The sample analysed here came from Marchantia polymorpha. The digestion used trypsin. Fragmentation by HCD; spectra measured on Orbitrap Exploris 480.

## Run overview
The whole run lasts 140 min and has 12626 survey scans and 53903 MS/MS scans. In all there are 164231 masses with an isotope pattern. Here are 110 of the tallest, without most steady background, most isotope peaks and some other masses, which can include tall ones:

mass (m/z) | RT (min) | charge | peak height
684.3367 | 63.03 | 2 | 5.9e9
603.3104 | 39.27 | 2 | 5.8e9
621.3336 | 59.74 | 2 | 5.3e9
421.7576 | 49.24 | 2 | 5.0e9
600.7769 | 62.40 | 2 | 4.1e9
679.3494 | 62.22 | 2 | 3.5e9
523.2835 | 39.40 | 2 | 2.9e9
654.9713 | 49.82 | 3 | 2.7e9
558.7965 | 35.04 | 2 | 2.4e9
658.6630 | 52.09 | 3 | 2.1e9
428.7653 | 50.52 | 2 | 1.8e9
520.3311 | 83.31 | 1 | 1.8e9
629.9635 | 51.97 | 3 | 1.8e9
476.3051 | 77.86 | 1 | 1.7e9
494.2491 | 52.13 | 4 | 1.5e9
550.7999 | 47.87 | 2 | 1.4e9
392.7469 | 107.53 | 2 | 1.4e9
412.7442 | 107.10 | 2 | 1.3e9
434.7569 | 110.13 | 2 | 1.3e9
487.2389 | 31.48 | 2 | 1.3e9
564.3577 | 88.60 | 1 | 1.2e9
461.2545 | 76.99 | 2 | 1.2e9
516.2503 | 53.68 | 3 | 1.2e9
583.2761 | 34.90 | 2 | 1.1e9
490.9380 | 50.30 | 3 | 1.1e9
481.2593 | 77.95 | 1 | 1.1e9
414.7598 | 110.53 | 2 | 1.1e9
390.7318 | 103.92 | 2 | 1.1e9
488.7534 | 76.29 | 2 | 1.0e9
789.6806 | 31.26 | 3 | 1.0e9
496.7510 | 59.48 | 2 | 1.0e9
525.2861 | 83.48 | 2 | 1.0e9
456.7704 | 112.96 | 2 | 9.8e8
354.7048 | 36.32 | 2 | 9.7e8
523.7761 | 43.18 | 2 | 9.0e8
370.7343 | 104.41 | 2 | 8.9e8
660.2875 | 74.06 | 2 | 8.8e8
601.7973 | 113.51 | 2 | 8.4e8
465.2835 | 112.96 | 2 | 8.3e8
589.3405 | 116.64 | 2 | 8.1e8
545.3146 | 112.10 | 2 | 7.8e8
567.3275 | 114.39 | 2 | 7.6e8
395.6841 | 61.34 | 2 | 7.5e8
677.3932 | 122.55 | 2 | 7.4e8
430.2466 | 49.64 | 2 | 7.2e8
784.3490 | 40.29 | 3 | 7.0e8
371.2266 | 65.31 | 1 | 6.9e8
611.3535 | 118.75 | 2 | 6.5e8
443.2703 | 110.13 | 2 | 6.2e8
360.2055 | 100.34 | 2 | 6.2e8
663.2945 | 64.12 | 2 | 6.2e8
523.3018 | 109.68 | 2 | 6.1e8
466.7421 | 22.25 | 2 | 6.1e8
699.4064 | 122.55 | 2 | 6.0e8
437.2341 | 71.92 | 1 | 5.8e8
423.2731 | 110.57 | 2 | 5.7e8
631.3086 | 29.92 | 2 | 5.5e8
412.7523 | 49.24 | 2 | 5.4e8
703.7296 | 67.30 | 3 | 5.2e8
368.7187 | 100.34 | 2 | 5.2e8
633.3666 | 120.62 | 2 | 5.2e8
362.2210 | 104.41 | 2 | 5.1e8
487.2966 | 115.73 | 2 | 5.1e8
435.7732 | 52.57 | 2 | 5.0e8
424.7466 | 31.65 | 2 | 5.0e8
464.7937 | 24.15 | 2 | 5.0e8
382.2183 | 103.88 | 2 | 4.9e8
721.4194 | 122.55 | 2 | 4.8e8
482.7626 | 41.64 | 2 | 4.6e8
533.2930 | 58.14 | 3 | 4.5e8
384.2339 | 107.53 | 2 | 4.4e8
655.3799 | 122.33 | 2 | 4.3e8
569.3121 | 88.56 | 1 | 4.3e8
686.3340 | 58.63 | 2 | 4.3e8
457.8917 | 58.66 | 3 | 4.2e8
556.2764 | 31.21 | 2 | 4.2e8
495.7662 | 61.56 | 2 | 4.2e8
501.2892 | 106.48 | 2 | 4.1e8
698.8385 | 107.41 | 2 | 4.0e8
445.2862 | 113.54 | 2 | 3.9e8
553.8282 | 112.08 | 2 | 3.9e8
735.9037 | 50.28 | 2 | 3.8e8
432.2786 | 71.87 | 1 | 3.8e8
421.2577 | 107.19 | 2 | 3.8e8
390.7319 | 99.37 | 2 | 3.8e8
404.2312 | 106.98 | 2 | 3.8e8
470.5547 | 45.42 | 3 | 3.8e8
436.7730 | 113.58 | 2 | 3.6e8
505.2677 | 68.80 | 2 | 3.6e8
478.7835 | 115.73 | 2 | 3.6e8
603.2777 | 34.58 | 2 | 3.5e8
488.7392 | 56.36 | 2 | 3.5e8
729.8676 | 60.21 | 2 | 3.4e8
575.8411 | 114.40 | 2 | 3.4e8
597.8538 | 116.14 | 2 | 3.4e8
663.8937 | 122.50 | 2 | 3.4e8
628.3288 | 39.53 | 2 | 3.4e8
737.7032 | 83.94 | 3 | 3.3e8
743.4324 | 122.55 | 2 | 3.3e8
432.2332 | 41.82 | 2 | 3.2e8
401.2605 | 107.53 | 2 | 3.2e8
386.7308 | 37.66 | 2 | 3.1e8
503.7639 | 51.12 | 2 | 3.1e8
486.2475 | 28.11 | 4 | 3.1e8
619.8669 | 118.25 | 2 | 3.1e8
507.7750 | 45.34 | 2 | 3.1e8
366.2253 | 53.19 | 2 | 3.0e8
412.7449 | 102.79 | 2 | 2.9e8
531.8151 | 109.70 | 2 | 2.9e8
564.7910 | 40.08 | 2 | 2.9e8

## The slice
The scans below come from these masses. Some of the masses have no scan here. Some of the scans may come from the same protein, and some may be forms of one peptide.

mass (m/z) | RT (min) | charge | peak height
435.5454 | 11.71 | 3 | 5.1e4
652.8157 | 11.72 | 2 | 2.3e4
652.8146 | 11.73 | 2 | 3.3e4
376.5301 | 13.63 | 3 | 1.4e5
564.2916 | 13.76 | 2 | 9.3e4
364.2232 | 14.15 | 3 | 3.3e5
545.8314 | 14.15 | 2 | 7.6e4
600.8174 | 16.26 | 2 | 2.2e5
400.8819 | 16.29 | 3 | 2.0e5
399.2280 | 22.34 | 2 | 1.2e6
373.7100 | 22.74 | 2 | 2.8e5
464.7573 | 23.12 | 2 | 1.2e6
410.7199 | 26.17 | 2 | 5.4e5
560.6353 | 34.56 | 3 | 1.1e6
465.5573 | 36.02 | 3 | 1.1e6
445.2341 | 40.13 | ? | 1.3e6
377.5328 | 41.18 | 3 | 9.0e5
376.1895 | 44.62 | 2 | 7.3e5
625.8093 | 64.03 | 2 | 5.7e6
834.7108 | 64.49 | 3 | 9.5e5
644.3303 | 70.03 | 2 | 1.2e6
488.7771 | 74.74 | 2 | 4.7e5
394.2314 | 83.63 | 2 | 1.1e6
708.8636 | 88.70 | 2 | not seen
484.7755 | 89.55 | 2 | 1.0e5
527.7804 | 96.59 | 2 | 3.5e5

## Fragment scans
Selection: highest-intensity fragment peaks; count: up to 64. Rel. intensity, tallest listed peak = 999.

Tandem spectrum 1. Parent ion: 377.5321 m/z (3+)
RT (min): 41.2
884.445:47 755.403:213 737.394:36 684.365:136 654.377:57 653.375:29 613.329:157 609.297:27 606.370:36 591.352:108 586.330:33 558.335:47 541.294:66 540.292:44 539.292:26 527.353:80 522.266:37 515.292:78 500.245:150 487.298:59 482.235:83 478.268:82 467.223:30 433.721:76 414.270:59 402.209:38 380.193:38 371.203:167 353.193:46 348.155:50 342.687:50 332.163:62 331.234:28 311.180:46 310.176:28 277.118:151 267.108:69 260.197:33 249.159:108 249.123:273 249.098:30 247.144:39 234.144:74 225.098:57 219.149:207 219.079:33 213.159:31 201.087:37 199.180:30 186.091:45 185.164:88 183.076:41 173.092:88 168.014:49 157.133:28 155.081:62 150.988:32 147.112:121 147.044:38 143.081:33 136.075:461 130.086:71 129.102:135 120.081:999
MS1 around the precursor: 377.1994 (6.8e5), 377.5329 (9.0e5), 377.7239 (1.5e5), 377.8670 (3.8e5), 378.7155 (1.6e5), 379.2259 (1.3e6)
Leading candidate: VFEAALEHSK, 99%
Assignments:
F immonium: 120.081
y1-H2O: 129.102
y1-NH3: 130.086
internal-AA: 143.081
y1: 147.112
internal-EA-CO: 173.092
internal-EA-H2O: 183.076
internal-EA: 201.087
a2: 219.149
internal-HS: 225.098
y2: 234.144
b2: 247.144
internal-EH-H2O: 249.098
internal-FE-CO: 249.123
internal-EH: 267.108
internal-FE: 277.118
y6^2: 342.687
internal-FEA: 348.155
y3-H2O: 353.193
y3: 371.203
internal-LEH: 380.193
y8-H2O^2: 433.721
internal-LEHS: 467.223
y4-H2O: 482.235
y4: 500.245
y5: 613.329
y6: 684.365
y7-H2O: 737.394
y7: 755.403
y8: 884.445

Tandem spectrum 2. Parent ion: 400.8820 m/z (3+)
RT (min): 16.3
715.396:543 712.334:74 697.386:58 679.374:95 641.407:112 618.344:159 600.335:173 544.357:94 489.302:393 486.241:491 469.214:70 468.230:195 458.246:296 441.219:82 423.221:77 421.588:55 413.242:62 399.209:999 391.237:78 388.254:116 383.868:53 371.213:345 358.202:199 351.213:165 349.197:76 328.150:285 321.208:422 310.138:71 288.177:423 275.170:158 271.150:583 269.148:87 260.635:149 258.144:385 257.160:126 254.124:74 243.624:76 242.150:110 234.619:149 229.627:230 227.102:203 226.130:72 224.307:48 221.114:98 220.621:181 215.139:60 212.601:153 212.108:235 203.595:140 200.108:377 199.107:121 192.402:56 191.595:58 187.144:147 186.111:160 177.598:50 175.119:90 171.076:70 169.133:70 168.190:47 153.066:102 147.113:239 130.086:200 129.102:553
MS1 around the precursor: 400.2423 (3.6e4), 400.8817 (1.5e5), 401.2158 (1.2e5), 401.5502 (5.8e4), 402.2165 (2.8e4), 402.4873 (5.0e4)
Leading candidate: RNQSPETLQK, 99%
Assignments:
y1-H2O: 129.102
y1-NH3: 130.086
y1: 147.113
internal-TL-CO: 187.144
b3-NH3^2: 191.595
internal-PE-CO: 199.107
b3^2: 200.108
internal-TL: 215.139
internal-PE: 227.102
b4-H2O^2: 234.619
internal-LQ: 242.150
b4^2: 243.624
b2-NH3: 254.124
y2-H2O: 257.160
y2-NH3: 258.144
b2: 271.150
y2: 275.170
internal-PET-H2O: 310.138
internal-PET: 328.150
y6-H2O^2: 349.197
y6^2: 358.202
a3: 371.213
y3: 388.254
b3: 399.209
a4: 458.246
b4-H2O: 468.230
b4-NH3: 469.214
b4: 486.241
y4: 489.302
y5-H2O: 600.335
y5: 618.344
y6-H2O: 697.386
b6: 712.334
y6: 715.396

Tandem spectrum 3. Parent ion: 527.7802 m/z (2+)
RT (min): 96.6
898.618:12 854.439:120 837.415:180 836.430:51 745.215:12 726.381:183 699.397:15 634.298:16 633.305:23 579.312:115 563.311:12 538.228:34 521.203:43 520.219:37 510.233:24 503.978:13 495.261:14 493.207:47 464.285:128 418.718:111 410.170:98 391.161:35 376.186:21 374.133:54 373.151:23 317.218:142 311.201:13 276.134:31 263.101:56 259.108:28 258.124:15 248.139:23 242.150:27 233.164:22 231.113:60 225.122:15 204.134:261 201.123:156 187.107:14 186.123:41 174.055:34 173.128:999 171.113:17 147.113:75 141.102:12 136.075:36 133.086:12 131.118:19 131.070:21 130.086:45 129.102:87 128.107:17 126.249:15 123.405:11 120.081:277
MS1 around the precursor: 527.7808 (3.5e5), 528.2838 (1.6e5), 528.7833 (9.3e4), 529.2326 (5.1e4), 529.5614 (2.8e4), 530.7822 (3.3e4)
Leading candidate: SLQFDFLGK, 99%
Assignments:
F immonium: 120.081
y1-H2O: 129.102
y1-NH3: 130.086
y1: 147.113
internal-LG: 171.113
a2: 173.128
y2-H2O: 186.123
y2-NH3: 187.107
b2: 201.123
y2: 204.134
internal-LQ: 242.150
internal-QF-CO: 248.139
internal-FD: 263.101
internal-QF: 276.134
y3: 317.218
internal-DFL: 376.186
internal-QFD: 391.161
internal-FDF: 410.170
y7-H2O^2: 418.718
y4: 464.285
internal-QFDF: 538.228
y5: 579.312
y6: 726.381
y7-H2O: 836.430
y7-NH3: 837.415
y7: 854.439

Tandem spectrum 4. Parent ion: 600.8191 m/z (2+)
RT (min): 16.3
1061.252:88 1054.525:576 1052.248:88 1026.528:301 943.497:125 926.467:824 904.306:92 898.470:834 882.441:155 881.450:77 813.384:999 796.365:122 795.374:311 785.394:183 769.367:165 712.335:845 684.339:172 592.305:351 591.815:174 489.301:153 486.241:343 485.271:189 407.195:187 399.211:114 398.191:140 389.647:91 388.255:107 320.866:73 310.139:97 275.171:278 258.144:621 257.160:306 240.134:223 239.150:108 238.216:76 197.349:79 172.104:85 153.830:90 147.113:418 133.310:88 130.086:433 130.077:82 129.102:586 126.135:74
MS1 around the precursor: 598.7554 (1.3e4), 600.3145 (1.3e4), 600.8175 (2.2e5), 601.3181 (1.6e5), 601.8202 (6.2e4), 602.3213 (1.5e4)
Same neutral mass as scan 2, at another charge and at about the same time. Recurring here: that scan's b3, b4, b6, y1, y2, y3 and y4.
Leading candidate: RNQSPETLQK, 99%
Assignments:
y1-H2O: 129.102
y1-NH3: 130.086
y1: 147.113
y2-H2O: 257.160
y2-NH3: 258.144
y2: 275.171
y3: 388.255
b7-H2O^2: 398.191
b3: 399.211
b7^2: 407.195
b4: 486.241
y4: 489.301
prec-H2O^2: 591.815
prec-NH3^2: 592.305
a6: 684.339
b6: 712.335
a7: 785.394
b7-H2O: 795.374
b7: 813.384
a8: 898.470
b8: 926.467
y9-H2O: 1026.528
b9: 1054.525

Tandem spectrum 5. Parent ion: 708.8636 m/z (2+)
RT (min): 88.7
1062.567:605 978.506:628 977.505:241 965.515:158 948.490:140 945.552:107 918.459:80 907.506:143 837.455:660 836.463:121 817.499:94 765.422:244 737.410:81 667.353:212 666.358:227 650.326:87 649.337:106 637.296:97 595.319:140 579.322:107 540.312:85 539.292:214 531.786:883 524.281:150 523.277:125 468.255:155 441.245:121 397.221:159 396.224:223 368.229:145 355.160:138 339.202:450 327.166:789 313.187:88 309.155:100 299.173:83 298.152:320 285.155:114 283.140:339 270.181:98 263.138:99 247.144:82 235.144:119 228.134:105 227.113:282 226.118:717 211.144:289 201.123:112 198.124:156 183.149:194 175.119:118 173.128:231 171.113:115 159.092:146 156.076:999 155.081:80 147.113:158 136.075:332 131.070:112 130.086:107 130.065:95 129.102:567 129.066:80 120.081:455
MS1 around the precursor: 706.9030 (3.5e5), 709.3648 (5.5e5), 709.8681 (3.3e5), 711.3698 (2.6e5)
Leading candidate: [-17.0265]-QSGVPQGLQAAVAAH, 99%
Assignments:
y1: 156.076
y2: 227.113
internal-PQG: 283.140
y3: 298.152
internal-QGL: 299.173
internal-LQA: 313.187
a4: 327.166
b4: 355.160
internal-PQGL: 396.224
y4: 397.221
y5: 468.255
y11-NH3^2: 523.277
internal-PQGLQ: 524.281
y11^2: 531.786
y6: 539.292
internal-PQGLQA: 595.319
b7: 637.296
y7-NH3: 650.326
y7: 667.353
y9: 837.455
y10-NH3: 948.490
y10: 965.515
y11: 1062.567

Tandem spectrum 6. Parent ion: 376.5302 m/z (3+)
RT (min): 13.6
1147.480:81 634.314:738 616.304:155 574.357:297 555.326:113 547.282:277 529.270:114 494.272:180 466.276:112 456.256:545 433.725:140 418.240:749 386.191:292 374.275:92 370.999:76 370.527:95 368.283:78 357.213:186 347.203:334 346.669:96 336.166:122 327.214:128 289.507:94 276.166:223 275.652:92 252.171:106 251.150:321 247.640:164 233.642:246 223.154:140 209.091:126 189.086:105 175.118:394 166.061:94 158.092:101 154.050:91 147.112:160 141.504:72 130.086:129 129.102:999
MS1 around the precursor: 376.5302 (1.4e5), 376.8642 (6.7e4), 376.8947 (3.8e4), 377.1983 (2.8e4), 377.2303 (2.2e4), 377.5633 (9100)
Leading candidate: DKLHSEAATR, 99%
Assignments:
y1-NH3: 158.092
y1: 175.118
internal-LH-CO: 223.154
b4^2: 247.640
internal-LH: 251.150
y2: 276.166
b6-H2O^2: 346.669
y3: 347.203
b3: 357.213
prec-H2O^3: 370.527
y7^2: 386.191
y4: 418.240
y8-H2O^2: 433.725
a4: 466.276
b4: 494.272
y5-H2O: 529.270
y5: 547.282
y6-H2O: 616.304
y6: 634.314

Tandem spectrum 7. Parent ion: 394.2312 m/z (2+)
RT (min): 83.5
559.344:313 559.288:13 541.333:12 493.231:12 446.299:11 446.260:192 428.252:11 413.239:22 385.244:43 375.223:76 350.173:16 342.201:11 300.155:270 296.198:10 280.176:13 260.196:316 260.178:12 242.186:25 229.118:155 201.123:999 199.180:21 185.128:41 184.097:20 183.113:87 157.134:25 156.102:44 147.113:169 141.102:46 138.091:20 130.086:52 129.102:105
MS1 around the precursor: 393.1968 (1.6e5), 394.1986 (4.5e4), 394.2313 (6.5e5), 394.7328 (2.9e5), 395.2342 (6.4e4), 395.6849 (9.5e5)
Leading candidate: DLLADLK, 98%
Assignments:
y1-H2O: 129.102
y1-NH3: 130.086
y1: 147.113
internal-LA-CO: 157.134
internal-LA: 185.128
a2: 201.123
b2: 229.118
y2-H2O: 242.186
y2: 260.196
y5^2: 280.176
internal-LAD: 300.155
b3: 342.201
y3: 375.223
a4: 385.244
b4: 413.239
y4-H2O: 428.252
y4: 446.260
y5-H2O: 541.333
y5: 559.344

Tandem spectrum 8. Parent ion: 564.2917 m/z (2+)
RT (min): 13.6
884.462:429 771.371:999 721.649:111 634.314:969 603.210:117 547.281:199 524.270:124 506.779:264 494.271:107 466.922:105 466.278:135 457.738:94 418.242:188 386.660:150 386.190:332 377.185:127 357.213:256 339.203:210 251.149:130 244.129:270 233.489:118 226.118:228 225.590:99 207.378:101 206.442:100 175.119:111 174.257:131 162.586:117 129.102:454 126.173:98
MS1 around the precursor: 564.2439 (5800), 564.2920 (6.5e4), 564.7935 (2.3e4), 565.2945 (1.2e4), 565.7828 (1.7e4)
Same neutral mass as scan 6, in a different charge state and at about the same time. Recurring here: that scan's b3, b4, y1, y4, y5, y6 and y7^2.
Leading candidate: DKLHSEAATR, 99%
Assignments:
y1: 175.119
b2-H2O: 226.118
b2: 244.129
internal-LH: 251.149
b3-H2O: 339.203
b3: 357.213
y7-H2O^2: 377.185
y7^2: 386.190
y4: 418.242
a4: 466.278
b4: 494.271
y9^2: 506.779
y5: 547.281
y6: 634.314
y7: 771.371
y8: 884.462

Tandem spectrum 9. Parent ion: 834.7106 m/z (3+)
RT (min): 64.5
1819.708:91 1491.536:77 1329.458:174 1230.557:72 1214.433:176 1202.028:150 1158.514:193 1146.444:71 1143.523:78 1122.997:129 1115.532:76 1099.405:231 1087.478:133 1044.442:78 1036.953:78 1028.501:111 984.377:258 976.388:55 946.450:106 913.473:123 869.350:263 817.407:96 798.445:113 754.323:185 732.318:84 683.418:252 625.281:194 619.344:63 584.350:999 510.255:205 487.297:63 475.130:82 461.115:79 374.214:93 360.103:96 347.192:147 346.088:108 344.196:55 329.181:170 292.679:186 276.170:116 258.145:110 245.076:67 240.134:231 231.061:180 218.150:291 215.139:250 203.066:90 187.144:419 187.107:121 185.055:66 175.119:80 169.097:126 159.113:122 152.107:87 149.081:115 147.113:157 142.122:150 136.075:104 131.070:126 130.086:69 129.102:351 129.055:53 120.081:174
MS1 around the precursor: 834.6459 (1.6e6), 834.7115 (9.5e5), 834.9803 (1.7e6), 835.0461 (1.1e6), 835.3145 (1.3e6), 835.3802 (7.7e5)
Leading candidate: VSAATADRDLDDEDDDDVPLAQR, 99%
Assignments:
a2: 159.113
b2-H2O: 169.097
y1: 175.119
b2: 187.107
internal-DD-CO: 203.066
internal-DD: 231.061
b3-H2O: 240.134
internal-DE: 245.076
b3: 258.145
y5^2: 292.679
b4: 329.181
internal-DDD: 346.088
internal-DDE: 360.103
y3: 374.214
internal-DDDD: 461.115
internal-DDED: 475.130
y4: 487.297
y5: 584.350
y6: 683.418
y7: 798.445
y8: 913.473
y9: 1028.501
y18^2: 1036.953
y19^2: 1087.478
b11: 1115.532
y20^2: 1122.997
y10: 1143.523
y21^2: 1158.514
y22^2: 1202.028
b12: 1230.557
b17: 1819.708

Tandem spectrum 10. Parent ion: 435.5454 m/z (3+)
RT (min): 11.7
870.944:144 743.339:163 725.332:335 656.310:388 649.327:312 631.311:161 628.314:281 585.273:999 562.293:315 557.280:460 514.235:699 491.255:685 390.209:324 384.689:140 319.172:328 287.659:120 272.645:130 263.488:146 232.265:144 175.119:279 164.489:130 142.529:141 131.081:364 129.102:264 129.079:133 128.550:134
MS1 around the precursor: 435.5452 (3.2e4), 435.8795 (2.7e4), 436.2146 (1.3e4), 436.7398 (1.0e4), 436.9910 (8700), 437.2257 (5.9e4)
Leading candidate: RGEGGGAASATAGSR, 99%
Assignments:
y1: 175.119
y6-H2O^2: 272.645
y3: 319.172
y4: 390.209
y5: 491.255
b6: 514.235
a7: 557.280
y6: 562.293
b7: 585.273
a8: 628.314
y7-H2O: 631.311
y7: 649.327
b8: 656.310
b9-H2O: 725.332
b9: 743.339

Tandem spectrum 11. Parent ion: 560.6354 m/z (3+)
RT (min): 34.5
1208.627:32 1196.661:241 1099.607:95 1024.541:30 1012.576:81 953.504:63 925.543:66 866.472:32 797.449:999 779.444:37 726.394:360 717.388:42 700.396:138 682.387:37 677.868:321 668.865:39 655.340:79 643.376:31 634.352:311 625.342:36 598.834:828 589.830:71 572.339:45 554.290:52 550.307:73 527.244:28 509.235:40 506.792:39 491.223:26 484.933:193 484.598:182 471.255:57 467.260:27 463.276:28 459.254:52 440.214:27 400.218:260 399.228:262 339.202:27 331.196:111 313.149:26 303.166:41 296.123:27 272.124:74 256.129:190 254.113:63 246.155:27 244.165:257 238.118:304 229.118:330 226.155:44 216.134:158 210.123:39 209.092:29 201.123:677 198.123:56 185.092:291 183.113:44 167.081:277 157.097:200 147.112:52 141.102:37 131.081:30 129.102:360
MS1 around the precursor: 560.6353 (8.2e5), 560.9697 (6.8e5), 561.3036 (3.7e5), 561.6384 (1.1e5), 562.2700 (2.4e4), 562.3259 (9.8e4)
Leading candidate: VEPSAPSSKPGAIQSPK, 99%
Assignments:
y1-H2O: 129.102
y1: 147.112
y3-H2O^2: 157.097
internal-PS-H2O: 167.081
internal-PS: 185.092
internal-SK-H2O: 198.123
a2: 201.123
internal-SK: 216.134
y2-H2O: 226.155
b2: 229.118
internal-PSA-H2O: 238.118
y2: 244.165
internal-PSS-H2O: 254.113
internal-PSA: 256.129
internal-PSS: 272.124
internal-SSK: 303.166
internal-QSP: 313.149
y3: 331.196
internal-PGAI: 339.202
y8^2: 399.228
internal-PSSK: 400.218
internal-PSAPS: 440.214
y4: 459.254
y9^2: 463.276
internal-PGAIQ: 467.260
y15^3: 484.598
y15^3 M+1: 484.933
y10^2: 506.792
internal-PSAPSS: 527.244
y11^2: 550.307
internal-PSSKPG: 554.290
y5: 572.339
y12-H2O^2: 589.830
y12^2: 598.834
y13-H2O^2: 625.342
y13^2: 634.352
y6: 643.376
y14-H2O^2: 668.865
y14^2: 677.868
y7-H2O: 682.387
y7: 700.396
y15-H2O^2: 717.388
y15^2: 726.394
y8-H2O: 779.444
y8: 797.449
y9: 925.543
y10: 1012.576
y11: 1099.607
y12: 1196.661

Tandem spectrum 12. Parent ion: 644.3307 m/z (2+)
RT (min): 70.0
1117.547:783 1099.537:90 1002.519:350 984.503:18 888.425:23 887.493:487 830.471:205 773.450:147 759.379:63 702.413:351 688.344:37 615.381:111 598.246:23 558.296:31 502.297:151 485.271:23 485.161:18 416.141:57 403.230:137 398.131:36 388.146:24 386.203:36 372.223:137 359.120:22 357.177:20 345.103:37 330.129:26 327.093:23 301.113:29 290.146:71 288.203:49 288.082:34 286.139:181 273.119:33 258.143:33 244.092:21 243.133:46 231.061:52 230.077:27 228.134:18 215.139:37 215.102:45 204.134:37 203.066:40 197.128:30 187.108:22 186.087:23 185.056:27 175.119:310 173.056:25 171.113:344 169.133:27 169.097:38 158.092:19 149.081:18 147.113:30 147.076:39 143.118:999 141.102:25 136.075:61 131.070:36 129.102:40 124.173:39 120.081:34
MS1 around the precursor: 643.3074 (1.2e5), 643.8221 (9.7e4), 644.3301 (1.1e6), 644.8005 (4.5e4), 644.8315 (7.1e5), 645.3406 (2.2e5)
Leading candidate: AVDDGGASLVLDR, 99%
Assignments:
a2: 143.118
y1-NH3: 158.092
b2: 171.113
internal-DG: 173.056
y1: 175.119
internal-GGA: 186.087
internal-VD-CO: 187.108
internal-DD-CO: 203.066
internal-VD: 215.102
internal-DGG: 230.077
internal-DD: 231.061
a3: 258.143
y2-NH3: 273.119
b3: 286.139
internal-DDG: 288.082
y2: 290.146
internal-DGGA: 301.113
internal-VDD: 330.129
internal-DDGG: 345.103
y3-NH3: 386.203
y3: 403.230
y4-NH3: 485.271
y4: 502.297
y5: 615.381
y6: 702.413
y7: 773.450
y8: 830.471
y9: 887.493
y10-H2O: 984.503
y10: 1002.519
y11-H2O: 1099.537
y11: 1117.547

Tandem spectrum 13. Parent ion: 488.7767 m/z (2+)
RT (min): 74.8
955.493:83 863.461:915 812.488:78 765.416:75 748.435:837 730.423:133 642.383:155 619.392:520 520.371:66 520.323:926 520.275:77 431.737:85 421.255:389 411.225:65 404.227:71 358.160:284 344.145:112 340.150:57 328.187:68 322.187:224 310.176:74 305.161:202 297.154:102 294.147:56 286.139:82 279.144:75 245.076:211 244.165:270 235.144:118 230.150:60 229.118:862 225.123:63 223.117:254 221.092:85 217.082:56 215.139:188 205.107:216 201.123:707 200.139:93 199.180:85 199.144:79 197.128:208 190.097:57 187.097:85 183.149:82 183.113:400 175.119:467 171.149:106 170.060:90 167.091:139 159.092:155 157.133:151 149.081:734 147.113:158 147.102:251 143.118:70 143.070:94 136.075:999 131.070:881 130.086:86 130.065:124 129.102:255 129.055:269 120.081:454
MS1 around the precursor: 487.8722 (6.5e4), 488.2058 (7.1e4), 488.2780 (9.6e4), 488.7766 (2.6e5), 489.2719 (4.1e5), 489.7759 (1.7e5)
Leading candidate: LDEVVVFR, 99%
Assignments:
F immonium: 120.081
internal-VV-CO: 171.149
y1: 175.119
internal-VV: 199.144
a2: 201.123
internal-DE-CO: 217.082
b2: 229.118
internal-DE: 245.076
y2-NH3: 305.161
internal-EVV-H2O: 310.176
y2: 322.187
internal-EVV: 328.187
b3-H2O: 340.150
internal-DEV: 344.145
b3: 358.160
y3-NH3: 404.227
y3: 421.255
y4: 520.323
y5: 619.392
y6-H2O: 730.423
y6: 748.435
y7: 863.461

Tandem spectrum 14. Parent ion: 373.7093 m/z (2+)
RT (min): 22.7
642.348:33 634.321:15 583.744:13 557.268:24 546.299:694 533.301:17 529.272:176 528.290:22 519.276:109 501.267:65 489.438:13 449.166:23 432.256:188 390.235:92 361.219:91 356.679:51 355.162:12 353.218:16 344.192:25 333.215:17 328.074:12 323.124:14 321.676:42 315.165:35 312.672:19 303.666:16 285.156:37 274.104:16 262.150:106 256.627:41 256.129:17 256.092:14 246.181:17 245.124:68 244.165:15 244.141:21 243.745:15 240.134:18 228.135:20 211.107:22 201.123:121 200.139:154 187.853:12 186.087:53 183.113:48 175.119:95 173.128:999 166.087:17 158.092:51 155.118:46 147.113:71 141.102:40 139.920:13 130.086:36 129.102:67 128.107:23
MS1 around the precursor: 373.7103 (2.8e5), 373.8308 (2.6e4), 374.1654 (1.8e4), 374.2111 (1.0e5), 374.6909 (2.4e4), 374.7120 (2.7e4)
Leading candidate: SLNAVSR, 98%
Assignments:
y1-NH3: 158.092
a2: 173.128
y1: 175.119
b2-H2O: 183.113
internal-NA: 186.087
internal-LN-CO: 200.139
b2: 201.123
internal-LN: 228.135
y2-H2O: 244.141
y2-NH3: 245.124
y2: 262.150
internal-NAV: 285.156
b3: 315.165
y3-NH3: 344.192
y3: 361.219
y4: 432.256
y5-H2O: 528.290
y5-NH3: 529.272
y5: 546.299

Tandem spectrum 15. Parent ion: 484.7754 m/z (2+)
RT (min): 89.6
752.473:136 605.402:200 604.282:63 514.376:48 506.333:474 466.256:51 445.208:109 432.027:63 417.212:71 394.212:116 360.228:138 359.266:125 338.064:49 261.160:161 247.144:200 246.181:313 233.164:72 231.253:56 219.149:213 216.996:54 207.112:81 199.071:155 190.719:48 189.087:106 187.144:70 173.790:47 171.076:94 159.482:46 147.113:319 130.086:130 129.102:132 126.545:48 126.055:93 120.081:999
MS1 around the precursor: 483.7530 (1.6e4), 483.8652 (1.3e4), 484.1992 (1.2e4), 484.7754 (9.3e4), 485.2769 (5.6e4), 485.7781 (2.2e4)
Leading candidate: ESFVFLVK, 99%
Assignments:
F immonium: 120.081
y1-H2O: 129.102
y1-NH3: 130.086
y1: 147.113
a2: 189.087
b2-H2O: 199.071
internal-FV-CO: 219.149
internal-FL-CO: 233.164
y2: 246.181
internal-FV: 247.144
internal-FL: 261.160
y3: 359.266
internal-VFL: 360.228
internal-FVF: 394.212
b4-H2O: 445.208
y4: 506.333
y5: 605.402
y6: 752.473

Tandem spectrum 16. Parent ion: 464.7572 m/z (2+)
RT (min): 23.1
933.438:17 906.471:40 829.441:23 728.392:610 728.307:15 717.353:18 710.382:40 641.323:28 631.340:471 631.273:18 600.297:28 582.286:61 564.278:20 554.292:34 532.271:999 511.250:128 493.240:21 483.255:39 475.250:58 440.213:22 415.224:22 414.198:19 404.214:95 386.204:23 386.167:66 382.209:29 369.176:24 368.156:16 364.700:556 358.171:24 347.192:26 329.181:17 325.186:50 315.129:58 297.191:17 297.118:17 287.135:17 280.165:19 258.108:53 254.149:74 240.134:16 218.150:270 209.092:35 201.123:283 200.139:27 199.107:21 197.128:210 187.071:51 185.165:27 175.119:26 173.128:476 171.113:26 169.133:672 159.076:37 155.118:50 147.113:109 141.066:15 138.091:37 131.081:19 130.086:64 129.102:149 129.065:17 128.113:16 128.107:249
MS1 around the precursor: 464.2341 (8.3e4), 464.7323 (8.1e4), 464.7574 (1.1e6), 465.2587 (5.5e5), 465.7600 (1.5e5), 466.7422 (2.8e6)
Leading candidate: VTPVGAGEAK, 99%
Assignments:
internal-GA: 129.065
y1-H2O: 129.102
y1-NH3: 130.086
y1: 147.113
internal-GE-CO: 159.076
internal-PV-CO: 169.133
internal-TP-CO: 171.113
a2: 173.128
internal-GE: 187.071
internal-PV: 197.128
internal-TP: 199.107
y2-H2O: 200.139
b2: 201.123
y2: 218.150
internal-PVG: 254.149
internal-AGE: 258.108
b3-H2O: 280.165
internal-GAGE: 315.129
internal-PVGA: 325.186
y3-H2O: 329.181
y3: 347.192
y8^2: 364.700
internal-PVGAG: 382.209
y4-H2O: 386.204
y4: 404.214
y9^2: 415.224
y5: 475.250
internal-PVGAGE: 511.250
y6: 532.271
y7: 631.340
y8-H2O: 710.382
y8: 728.392
y9: 829.441

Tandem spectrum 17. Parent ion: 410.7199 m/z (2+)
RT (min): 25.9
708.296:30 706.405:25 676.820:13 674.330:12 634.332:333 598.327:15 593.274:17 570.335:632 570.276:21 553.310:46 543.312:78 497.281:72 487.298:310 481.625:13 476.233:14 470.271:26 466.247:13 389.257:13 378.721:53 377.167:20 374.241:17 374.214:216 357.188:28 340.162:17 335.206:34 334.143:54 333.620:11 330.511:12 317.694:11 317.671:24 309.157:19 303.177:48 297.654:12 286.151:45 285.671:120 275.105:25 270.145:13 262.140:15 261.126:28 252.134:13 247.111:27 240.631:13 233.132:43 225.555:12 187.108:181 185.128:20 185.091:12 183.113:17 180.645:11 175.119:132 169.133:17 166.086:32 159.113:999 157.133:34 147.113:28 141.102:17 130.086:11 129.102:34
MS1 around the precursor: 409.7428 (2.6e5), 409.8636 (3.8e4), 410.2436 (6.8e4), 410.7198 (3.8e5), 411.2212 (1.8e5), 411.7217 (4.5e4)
Leading candidate: SVM[+15.9949]LAQR, 98%
Assignments:
internal-LA-CO: 157.133
a2: 159.113
y1: 175.119
internal-LA: 185.128
b2: 187.108
internal-M[+15.9949]L-CO: 233.132
internal-VM[+15.9949]: 247.111
internal-M[+15.9949]L: 261.126
b3-CH4SO: 270.145
y5-CH4SO^2: 285.671
y2-NH3: 286.151
y2: 303.177
y5-NH3^2: 309.157
y5^2: 317.671
b3: 334.143
y3-NH3: 357.188
y3: 374.214
prec-CH4SO^2: 378.721
y4-NH3: 470.271
y4: 487.298
y5-CH4SO: 570.335
y5: 634.332

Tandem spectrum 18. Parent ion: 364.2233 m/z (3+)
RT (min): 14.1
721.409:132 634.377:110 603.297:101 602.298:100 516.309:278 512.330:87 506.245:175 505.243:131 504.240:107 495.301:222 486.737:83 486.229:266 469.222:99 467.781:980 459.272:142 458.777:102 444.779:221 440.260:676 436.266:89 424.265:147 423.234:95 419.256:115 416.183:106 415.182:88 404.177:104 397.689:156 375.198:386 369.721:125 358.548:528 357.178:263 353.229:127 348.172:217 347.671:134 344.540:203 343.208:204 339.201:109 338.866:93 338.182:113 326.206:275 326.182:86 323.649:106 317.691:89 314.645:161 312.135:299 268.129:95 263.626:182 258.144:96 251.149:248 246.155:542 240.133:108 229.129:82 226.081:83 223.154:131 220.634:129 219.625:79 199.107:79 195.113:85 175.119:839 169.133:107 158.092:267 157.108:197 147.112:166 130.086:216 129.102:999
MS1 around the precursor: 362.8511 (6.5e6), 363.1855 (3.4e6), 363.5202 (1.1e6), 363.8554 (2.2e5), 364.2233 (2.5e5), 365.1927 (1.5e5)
Leading candidate: RPVAARPPAR, 99%
Assignments:
y1-H2O: 157.108
y1-NH3: 158.092
y1: 175.119
internal-PP: 195.113
y4^2: 220.634
y2-NH3: 229.129
y2: 246.155
b6-NH3^2: 317.691
y3-NH3: 326.182
b6^2: 326.206
internal-PVAA: 339.201
y3: 343.208
b3: 353.229
prec-NH3^3: 358.548
y7^2: 369.721
y8^2: 419.256
y4-NH3: 423.234
b4: 424.265
y4: 440.260
b9^2: 458.777
y9-NH3^2: 459.272
y9^2: 467.781
b5: 495.301
b6-NH3: 634.377
y7-NH3: 721.409

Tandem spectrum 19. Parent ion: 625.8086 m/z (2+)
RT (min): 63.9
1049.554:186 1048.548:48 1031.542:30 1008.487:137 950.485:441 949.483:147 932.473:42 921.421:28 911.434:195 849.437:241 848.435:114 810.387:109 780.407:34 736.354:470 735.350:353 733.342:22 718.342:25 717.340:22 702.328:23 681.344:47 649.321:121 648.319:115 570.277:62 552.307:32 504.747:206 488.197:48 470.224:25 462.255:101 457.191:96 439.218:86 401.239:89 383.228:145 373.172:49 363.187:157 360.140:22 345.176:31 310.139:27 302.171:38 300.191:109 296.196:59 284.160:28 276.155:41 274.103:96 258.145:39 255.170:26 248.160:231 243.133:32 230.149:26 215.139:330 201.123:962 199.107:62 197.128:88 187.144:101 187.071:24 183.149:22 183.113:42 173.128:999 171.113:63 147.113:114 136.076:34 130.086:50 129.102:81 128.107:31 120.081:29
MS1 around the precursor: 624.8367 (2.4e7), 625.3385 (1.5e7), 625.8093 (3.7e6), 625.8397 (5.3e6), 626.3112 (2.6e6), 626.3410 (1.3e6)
Leading candidate: ELPTEEIYEK, 99%
Assignments:
y1-H2O: 129.102
y1-NH3: 130.086
Y immonium: 136.076
y1: 147.113
a2: 215.139
b2: 243.133
y2-H2O: 258.145
y2: 276.155
y3: 439.218
y8^2: 504.747
y4: 552.307
b5: 570.277
y5: 681.344
y6: 810.387
y7: 911.434
y8: 1008.487
Looks chimeric with: SLVTISGEVDTK, charge 2, m/z 624.84; its peaks: b2 201.123, y2 248.160, b3 300.191, y3 363.187, b4 401.239, y4 462.255, y6 648.319, y7 735.350, y8 848.435, y9 949.483, y10 1048.548

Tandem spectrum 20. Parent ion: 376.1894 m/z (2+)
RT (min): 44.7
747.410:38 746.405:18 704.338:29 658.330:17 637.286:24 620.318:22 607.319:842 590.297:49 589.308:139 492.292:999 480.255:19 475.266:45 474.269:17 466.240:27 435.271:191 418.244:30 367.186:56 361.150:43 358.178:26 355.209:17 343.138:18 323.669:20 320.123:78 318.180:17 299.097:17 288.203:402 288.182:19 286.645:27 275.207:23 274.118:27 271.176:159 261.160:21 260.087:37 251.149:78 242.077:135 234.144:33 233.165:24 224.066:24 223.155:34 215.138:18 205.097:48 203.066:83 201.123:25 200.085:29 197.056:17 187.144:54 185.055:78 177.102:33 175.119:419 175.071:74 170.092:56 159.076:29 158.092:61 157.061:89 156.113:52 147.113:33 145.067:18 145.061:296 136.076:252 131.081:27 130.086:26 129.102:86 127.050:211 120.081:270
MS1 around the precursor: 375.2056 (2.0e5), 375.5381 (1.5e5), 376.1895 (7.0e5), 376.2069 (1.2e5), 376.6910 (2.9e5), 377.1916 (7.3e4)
Leading candidate: GSDGFLR, 99%
Assignments:
F immonium: 120.081
b2-H2O: 127.050
b2: 145.061
y1-NH3: 158.092
internal-SD-CO: 175.071
y1: 175.119
internal-GF-CO: 177.102
internal-SD-H2O: 185.055
internal-SD: 203.066
internal-GF: 205.097
internal-FL-CO: 233.165
b3-H2O: 242.077
b3: 260.087
internal-FL: 261.160
y2-NH3: 271.176
y2: 288.203
b4-H2O: 299.097
internal-GFL: 318.180
internal-DGF: 320.123
prec-H2O^2: 367.186
y3-NH3: 418.244
y3: 435.271
y4-NH3: 475.266
y4: 492.292
y5-H2O: 589.308
y5-NH3: 590.297
y5: 607.319

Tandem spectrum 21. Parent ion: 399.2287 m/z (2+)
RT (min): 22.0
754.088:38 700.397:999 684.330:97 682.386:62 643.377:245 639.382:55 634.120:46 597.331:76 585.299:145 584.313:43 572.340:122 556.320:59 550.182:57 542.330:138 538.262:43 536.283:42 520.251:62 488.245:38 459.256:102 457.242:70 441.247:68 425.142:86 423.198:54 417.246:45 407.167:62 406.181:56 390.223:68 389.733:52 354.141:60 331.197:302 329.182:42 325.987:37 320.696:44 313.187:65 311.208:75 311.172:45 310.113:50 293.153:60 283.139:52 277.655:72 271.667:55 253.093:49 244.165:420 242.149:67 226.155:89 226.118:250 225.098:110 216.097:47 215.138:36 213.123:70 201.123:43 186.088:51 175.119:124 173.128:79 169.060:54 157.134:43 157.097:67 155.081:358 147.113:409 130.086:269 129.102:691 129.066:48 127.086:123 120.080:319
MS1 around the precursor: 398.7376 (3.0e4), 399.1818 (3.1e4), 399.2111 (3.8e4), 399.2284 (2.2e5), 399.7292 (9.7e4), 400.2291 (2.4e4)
Compared with scan 11, the neutral mass is about 882.44 Da lighter. Shared peaks include scan 11's y1, y2, y3, y4, y5, y6 and y7.
Leading candidate: PGAIQSPK, 99%
Assignments:
a2: 127.086
internal-GA: 129.066
y1-H2O: 129.102
y1-NH3: 130.086
y1: 147.113
b2: 155.081
internal-QS: 216.097
b3: 226.118
y2-H2O: 226.155
internal-IQ: 242.149
y2: 244.165
internal-IQS-H2O: 311.172
y3-H2O: 313.187
internal-IQS: 329.182
y3: 331.197
prec-H2O^2: 390.223
y4-H2O: 441.247
y4: 459.256
b6-H2O: 536.283
y5: 572.340
y6: 643.377
y7-H2O: 682.386
y7: 700.397

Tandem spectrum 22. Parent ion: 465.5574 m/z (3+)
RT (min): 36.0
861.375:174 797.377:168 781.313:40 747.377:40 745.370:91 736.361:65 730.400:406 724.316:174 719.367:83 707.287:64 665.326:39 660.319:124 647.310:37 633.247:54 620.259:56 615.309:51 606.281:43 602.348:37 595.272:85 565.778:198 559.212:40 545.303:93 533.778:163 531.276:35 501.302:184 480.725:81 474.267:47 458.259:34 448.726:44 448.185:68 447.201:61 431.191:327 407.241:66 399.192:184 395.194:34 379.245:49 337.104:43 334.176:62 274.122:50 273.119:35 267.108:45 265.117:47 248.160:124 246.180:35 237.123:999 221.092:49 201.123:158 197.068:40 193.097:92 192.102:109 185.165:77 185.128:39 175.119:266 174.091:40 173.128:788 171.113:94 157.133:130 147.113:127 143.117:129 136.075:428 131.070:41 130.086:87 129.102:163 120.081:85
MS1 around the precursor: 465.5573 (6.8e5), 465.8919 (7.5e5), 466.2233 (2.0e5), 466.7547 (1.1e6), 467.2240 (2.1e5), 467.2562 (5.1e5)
Leading candidate: TYGLVHEEAM[+15.9949]TK, 99%
Assignments:
y1-H2O: 129.102
y1-NH3: 130.086
Y immonium: 136.075
y1: 147.113
a2: 237.123
y2: 248.160
b2: 265.117
internal-YGL: 334.176
y3: 395.194
y7-CH4SO^2: 399.192
internal-GLVH: 407.241
y7^2: 431.191
y8-CH4SO^2: 448.726
y8^2: 480.725
y5-CH4SO: 531.276
y10-CH4SO^2: 533.778
y10^2: 565.778
y5: 595.272
y11-CH4SO^2: 615.309
y11^2: 647.310
y6-CH4SO: 660.319
y6-NH3: 707.287
y6: 724.316
y7-CH4SO: 797.377
y7: 861.375

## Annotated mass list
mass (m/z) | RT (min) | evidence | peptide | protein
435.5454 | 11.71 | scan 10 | RGEGGGAASATAGSR | DNA topoisomerase I (A0A176WPS1)
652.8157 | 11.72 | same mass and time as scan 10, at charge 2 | RGEGGGAASATAGSR | DNA topoisomerase I (A0A176WPS1)
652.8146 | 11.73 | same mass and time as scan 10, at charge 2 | RGEGGGAASATAGSR | DNA topoisomerase I (A0A176WPS1)
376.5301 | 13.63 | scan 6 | DKLHSEAATR | Clp R domain-containing protein (A0A176VLV1)
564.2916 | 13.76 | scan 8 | DKLHSEAATR | Clp R domain-containing protein (A0A176VLV1)
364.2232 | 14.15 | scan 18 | RPVAARPPAR | DNA topoisomerase I (A0A176WPS1)
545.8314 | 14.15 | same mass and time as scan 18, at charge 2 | RPVAARPPAR | DNA topoisomerase I (A0A176WPS1)
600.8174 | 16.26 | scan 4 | RNQSPETLQK | DNA topoisomerase I (A0A176WPS1)
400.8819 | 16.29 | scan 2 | RNQSPETLQK | DNA topoisomerase I (A0A176WPS1)
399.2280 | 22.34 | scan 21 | PGAIQSPK | DNA topoisomerase I (A0A176WPS1)
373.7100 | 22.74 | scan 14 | SLNAVSR | DNA topoisomerase I (A0A176WPS1)
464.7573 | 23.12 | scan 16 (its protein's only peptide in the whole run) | VTPVGAGEAK | Hyaluronan/mRNA-binding protein domain-containing protein (A0AAF6BKG1) (rests on one peptide)
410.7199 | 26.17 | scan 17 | SVM[+15.9949]LAQR | Clp R domain-containing protein (A0A176VLV1)
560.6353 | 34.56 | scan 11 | VEPSAPSSKPGAIQSPK | DNA topoisomerase I (A0A176WPS1)
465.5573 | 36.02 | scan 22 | TYGLVHEEAM[+15.9949]TK | Eukaryotic translation initiation factor 3 subunit M (A0A176WJM5)
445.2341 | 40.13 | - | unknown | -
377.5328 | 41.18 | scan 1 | VFEAALEHSK | Clp R domain-containing protein (A0A176VLV1)
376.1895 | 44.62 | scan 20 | GSDGFLR | Clp R domain-containing protein (A0A176VLV1)
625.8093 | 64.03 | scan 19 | ELPTEEIYEK | ATP-dependent Clp protease proteolytic subunit (A0A176W3A0)
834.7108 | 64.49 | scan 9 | VSAATADRDLDDEDDDDVPLAQR | DNA topoisomerase I (A0A176WPS1)
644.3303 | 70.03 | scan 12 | AVDDGGASLVLDR | Clp R domain-containing protein (A0A176VLV1)
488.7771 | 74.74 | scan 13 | LDEVVVFR | Clp R domain-containing protein (A0A176VLV1)
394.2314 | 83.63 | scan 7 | DLLADLK | DNA topoisomerase I (A0A176WPS1)
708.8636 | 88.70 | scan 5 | [-17.0265]-QSGVPQGLQAAVAAH | Eukaryotic translation initiation factor 3 subunit M (A0A176WJM5)
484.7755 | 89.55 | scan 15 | ESFVFLVK | Eukaryotic translation initiation factor 3 subunit M (A0A176WJM5)
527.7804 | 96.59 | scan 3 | SLQFDFLGK | DNA topoisomerase I (A0A176WPS1)

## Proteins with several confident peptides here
- Scans 1, 6, 8, 12, 13, 17 and 20: 6 peptides of Clp R domain-containing protein (AXG93_3988s1100, A0A176VLV1). These scans cover residues 138-144, 169-175, 219-228, 246-258, 264-273 and 887-894 of its 1012 residues.
- Scans 2, 3, 4, 7, 9, 10, 11, 14, 18 and 21: 9 peptides of DNA topoisomerase I (AXG93_1247s1150, A0A176WPS1). These scans cover residues 53-67, 242-251, 275-281, 317-333, 387-409, 779-787, 909-915 and 936-945 of its 1020 residues.
- Scans 5, 15 and 22: 3 peptides of Eukaryotic translation initiation factor 3 subunit M (AXG93_4123s1330, A0A176WJM5). These scans cover residues 250-257, 341-352 and 450-464 of its 464 residues.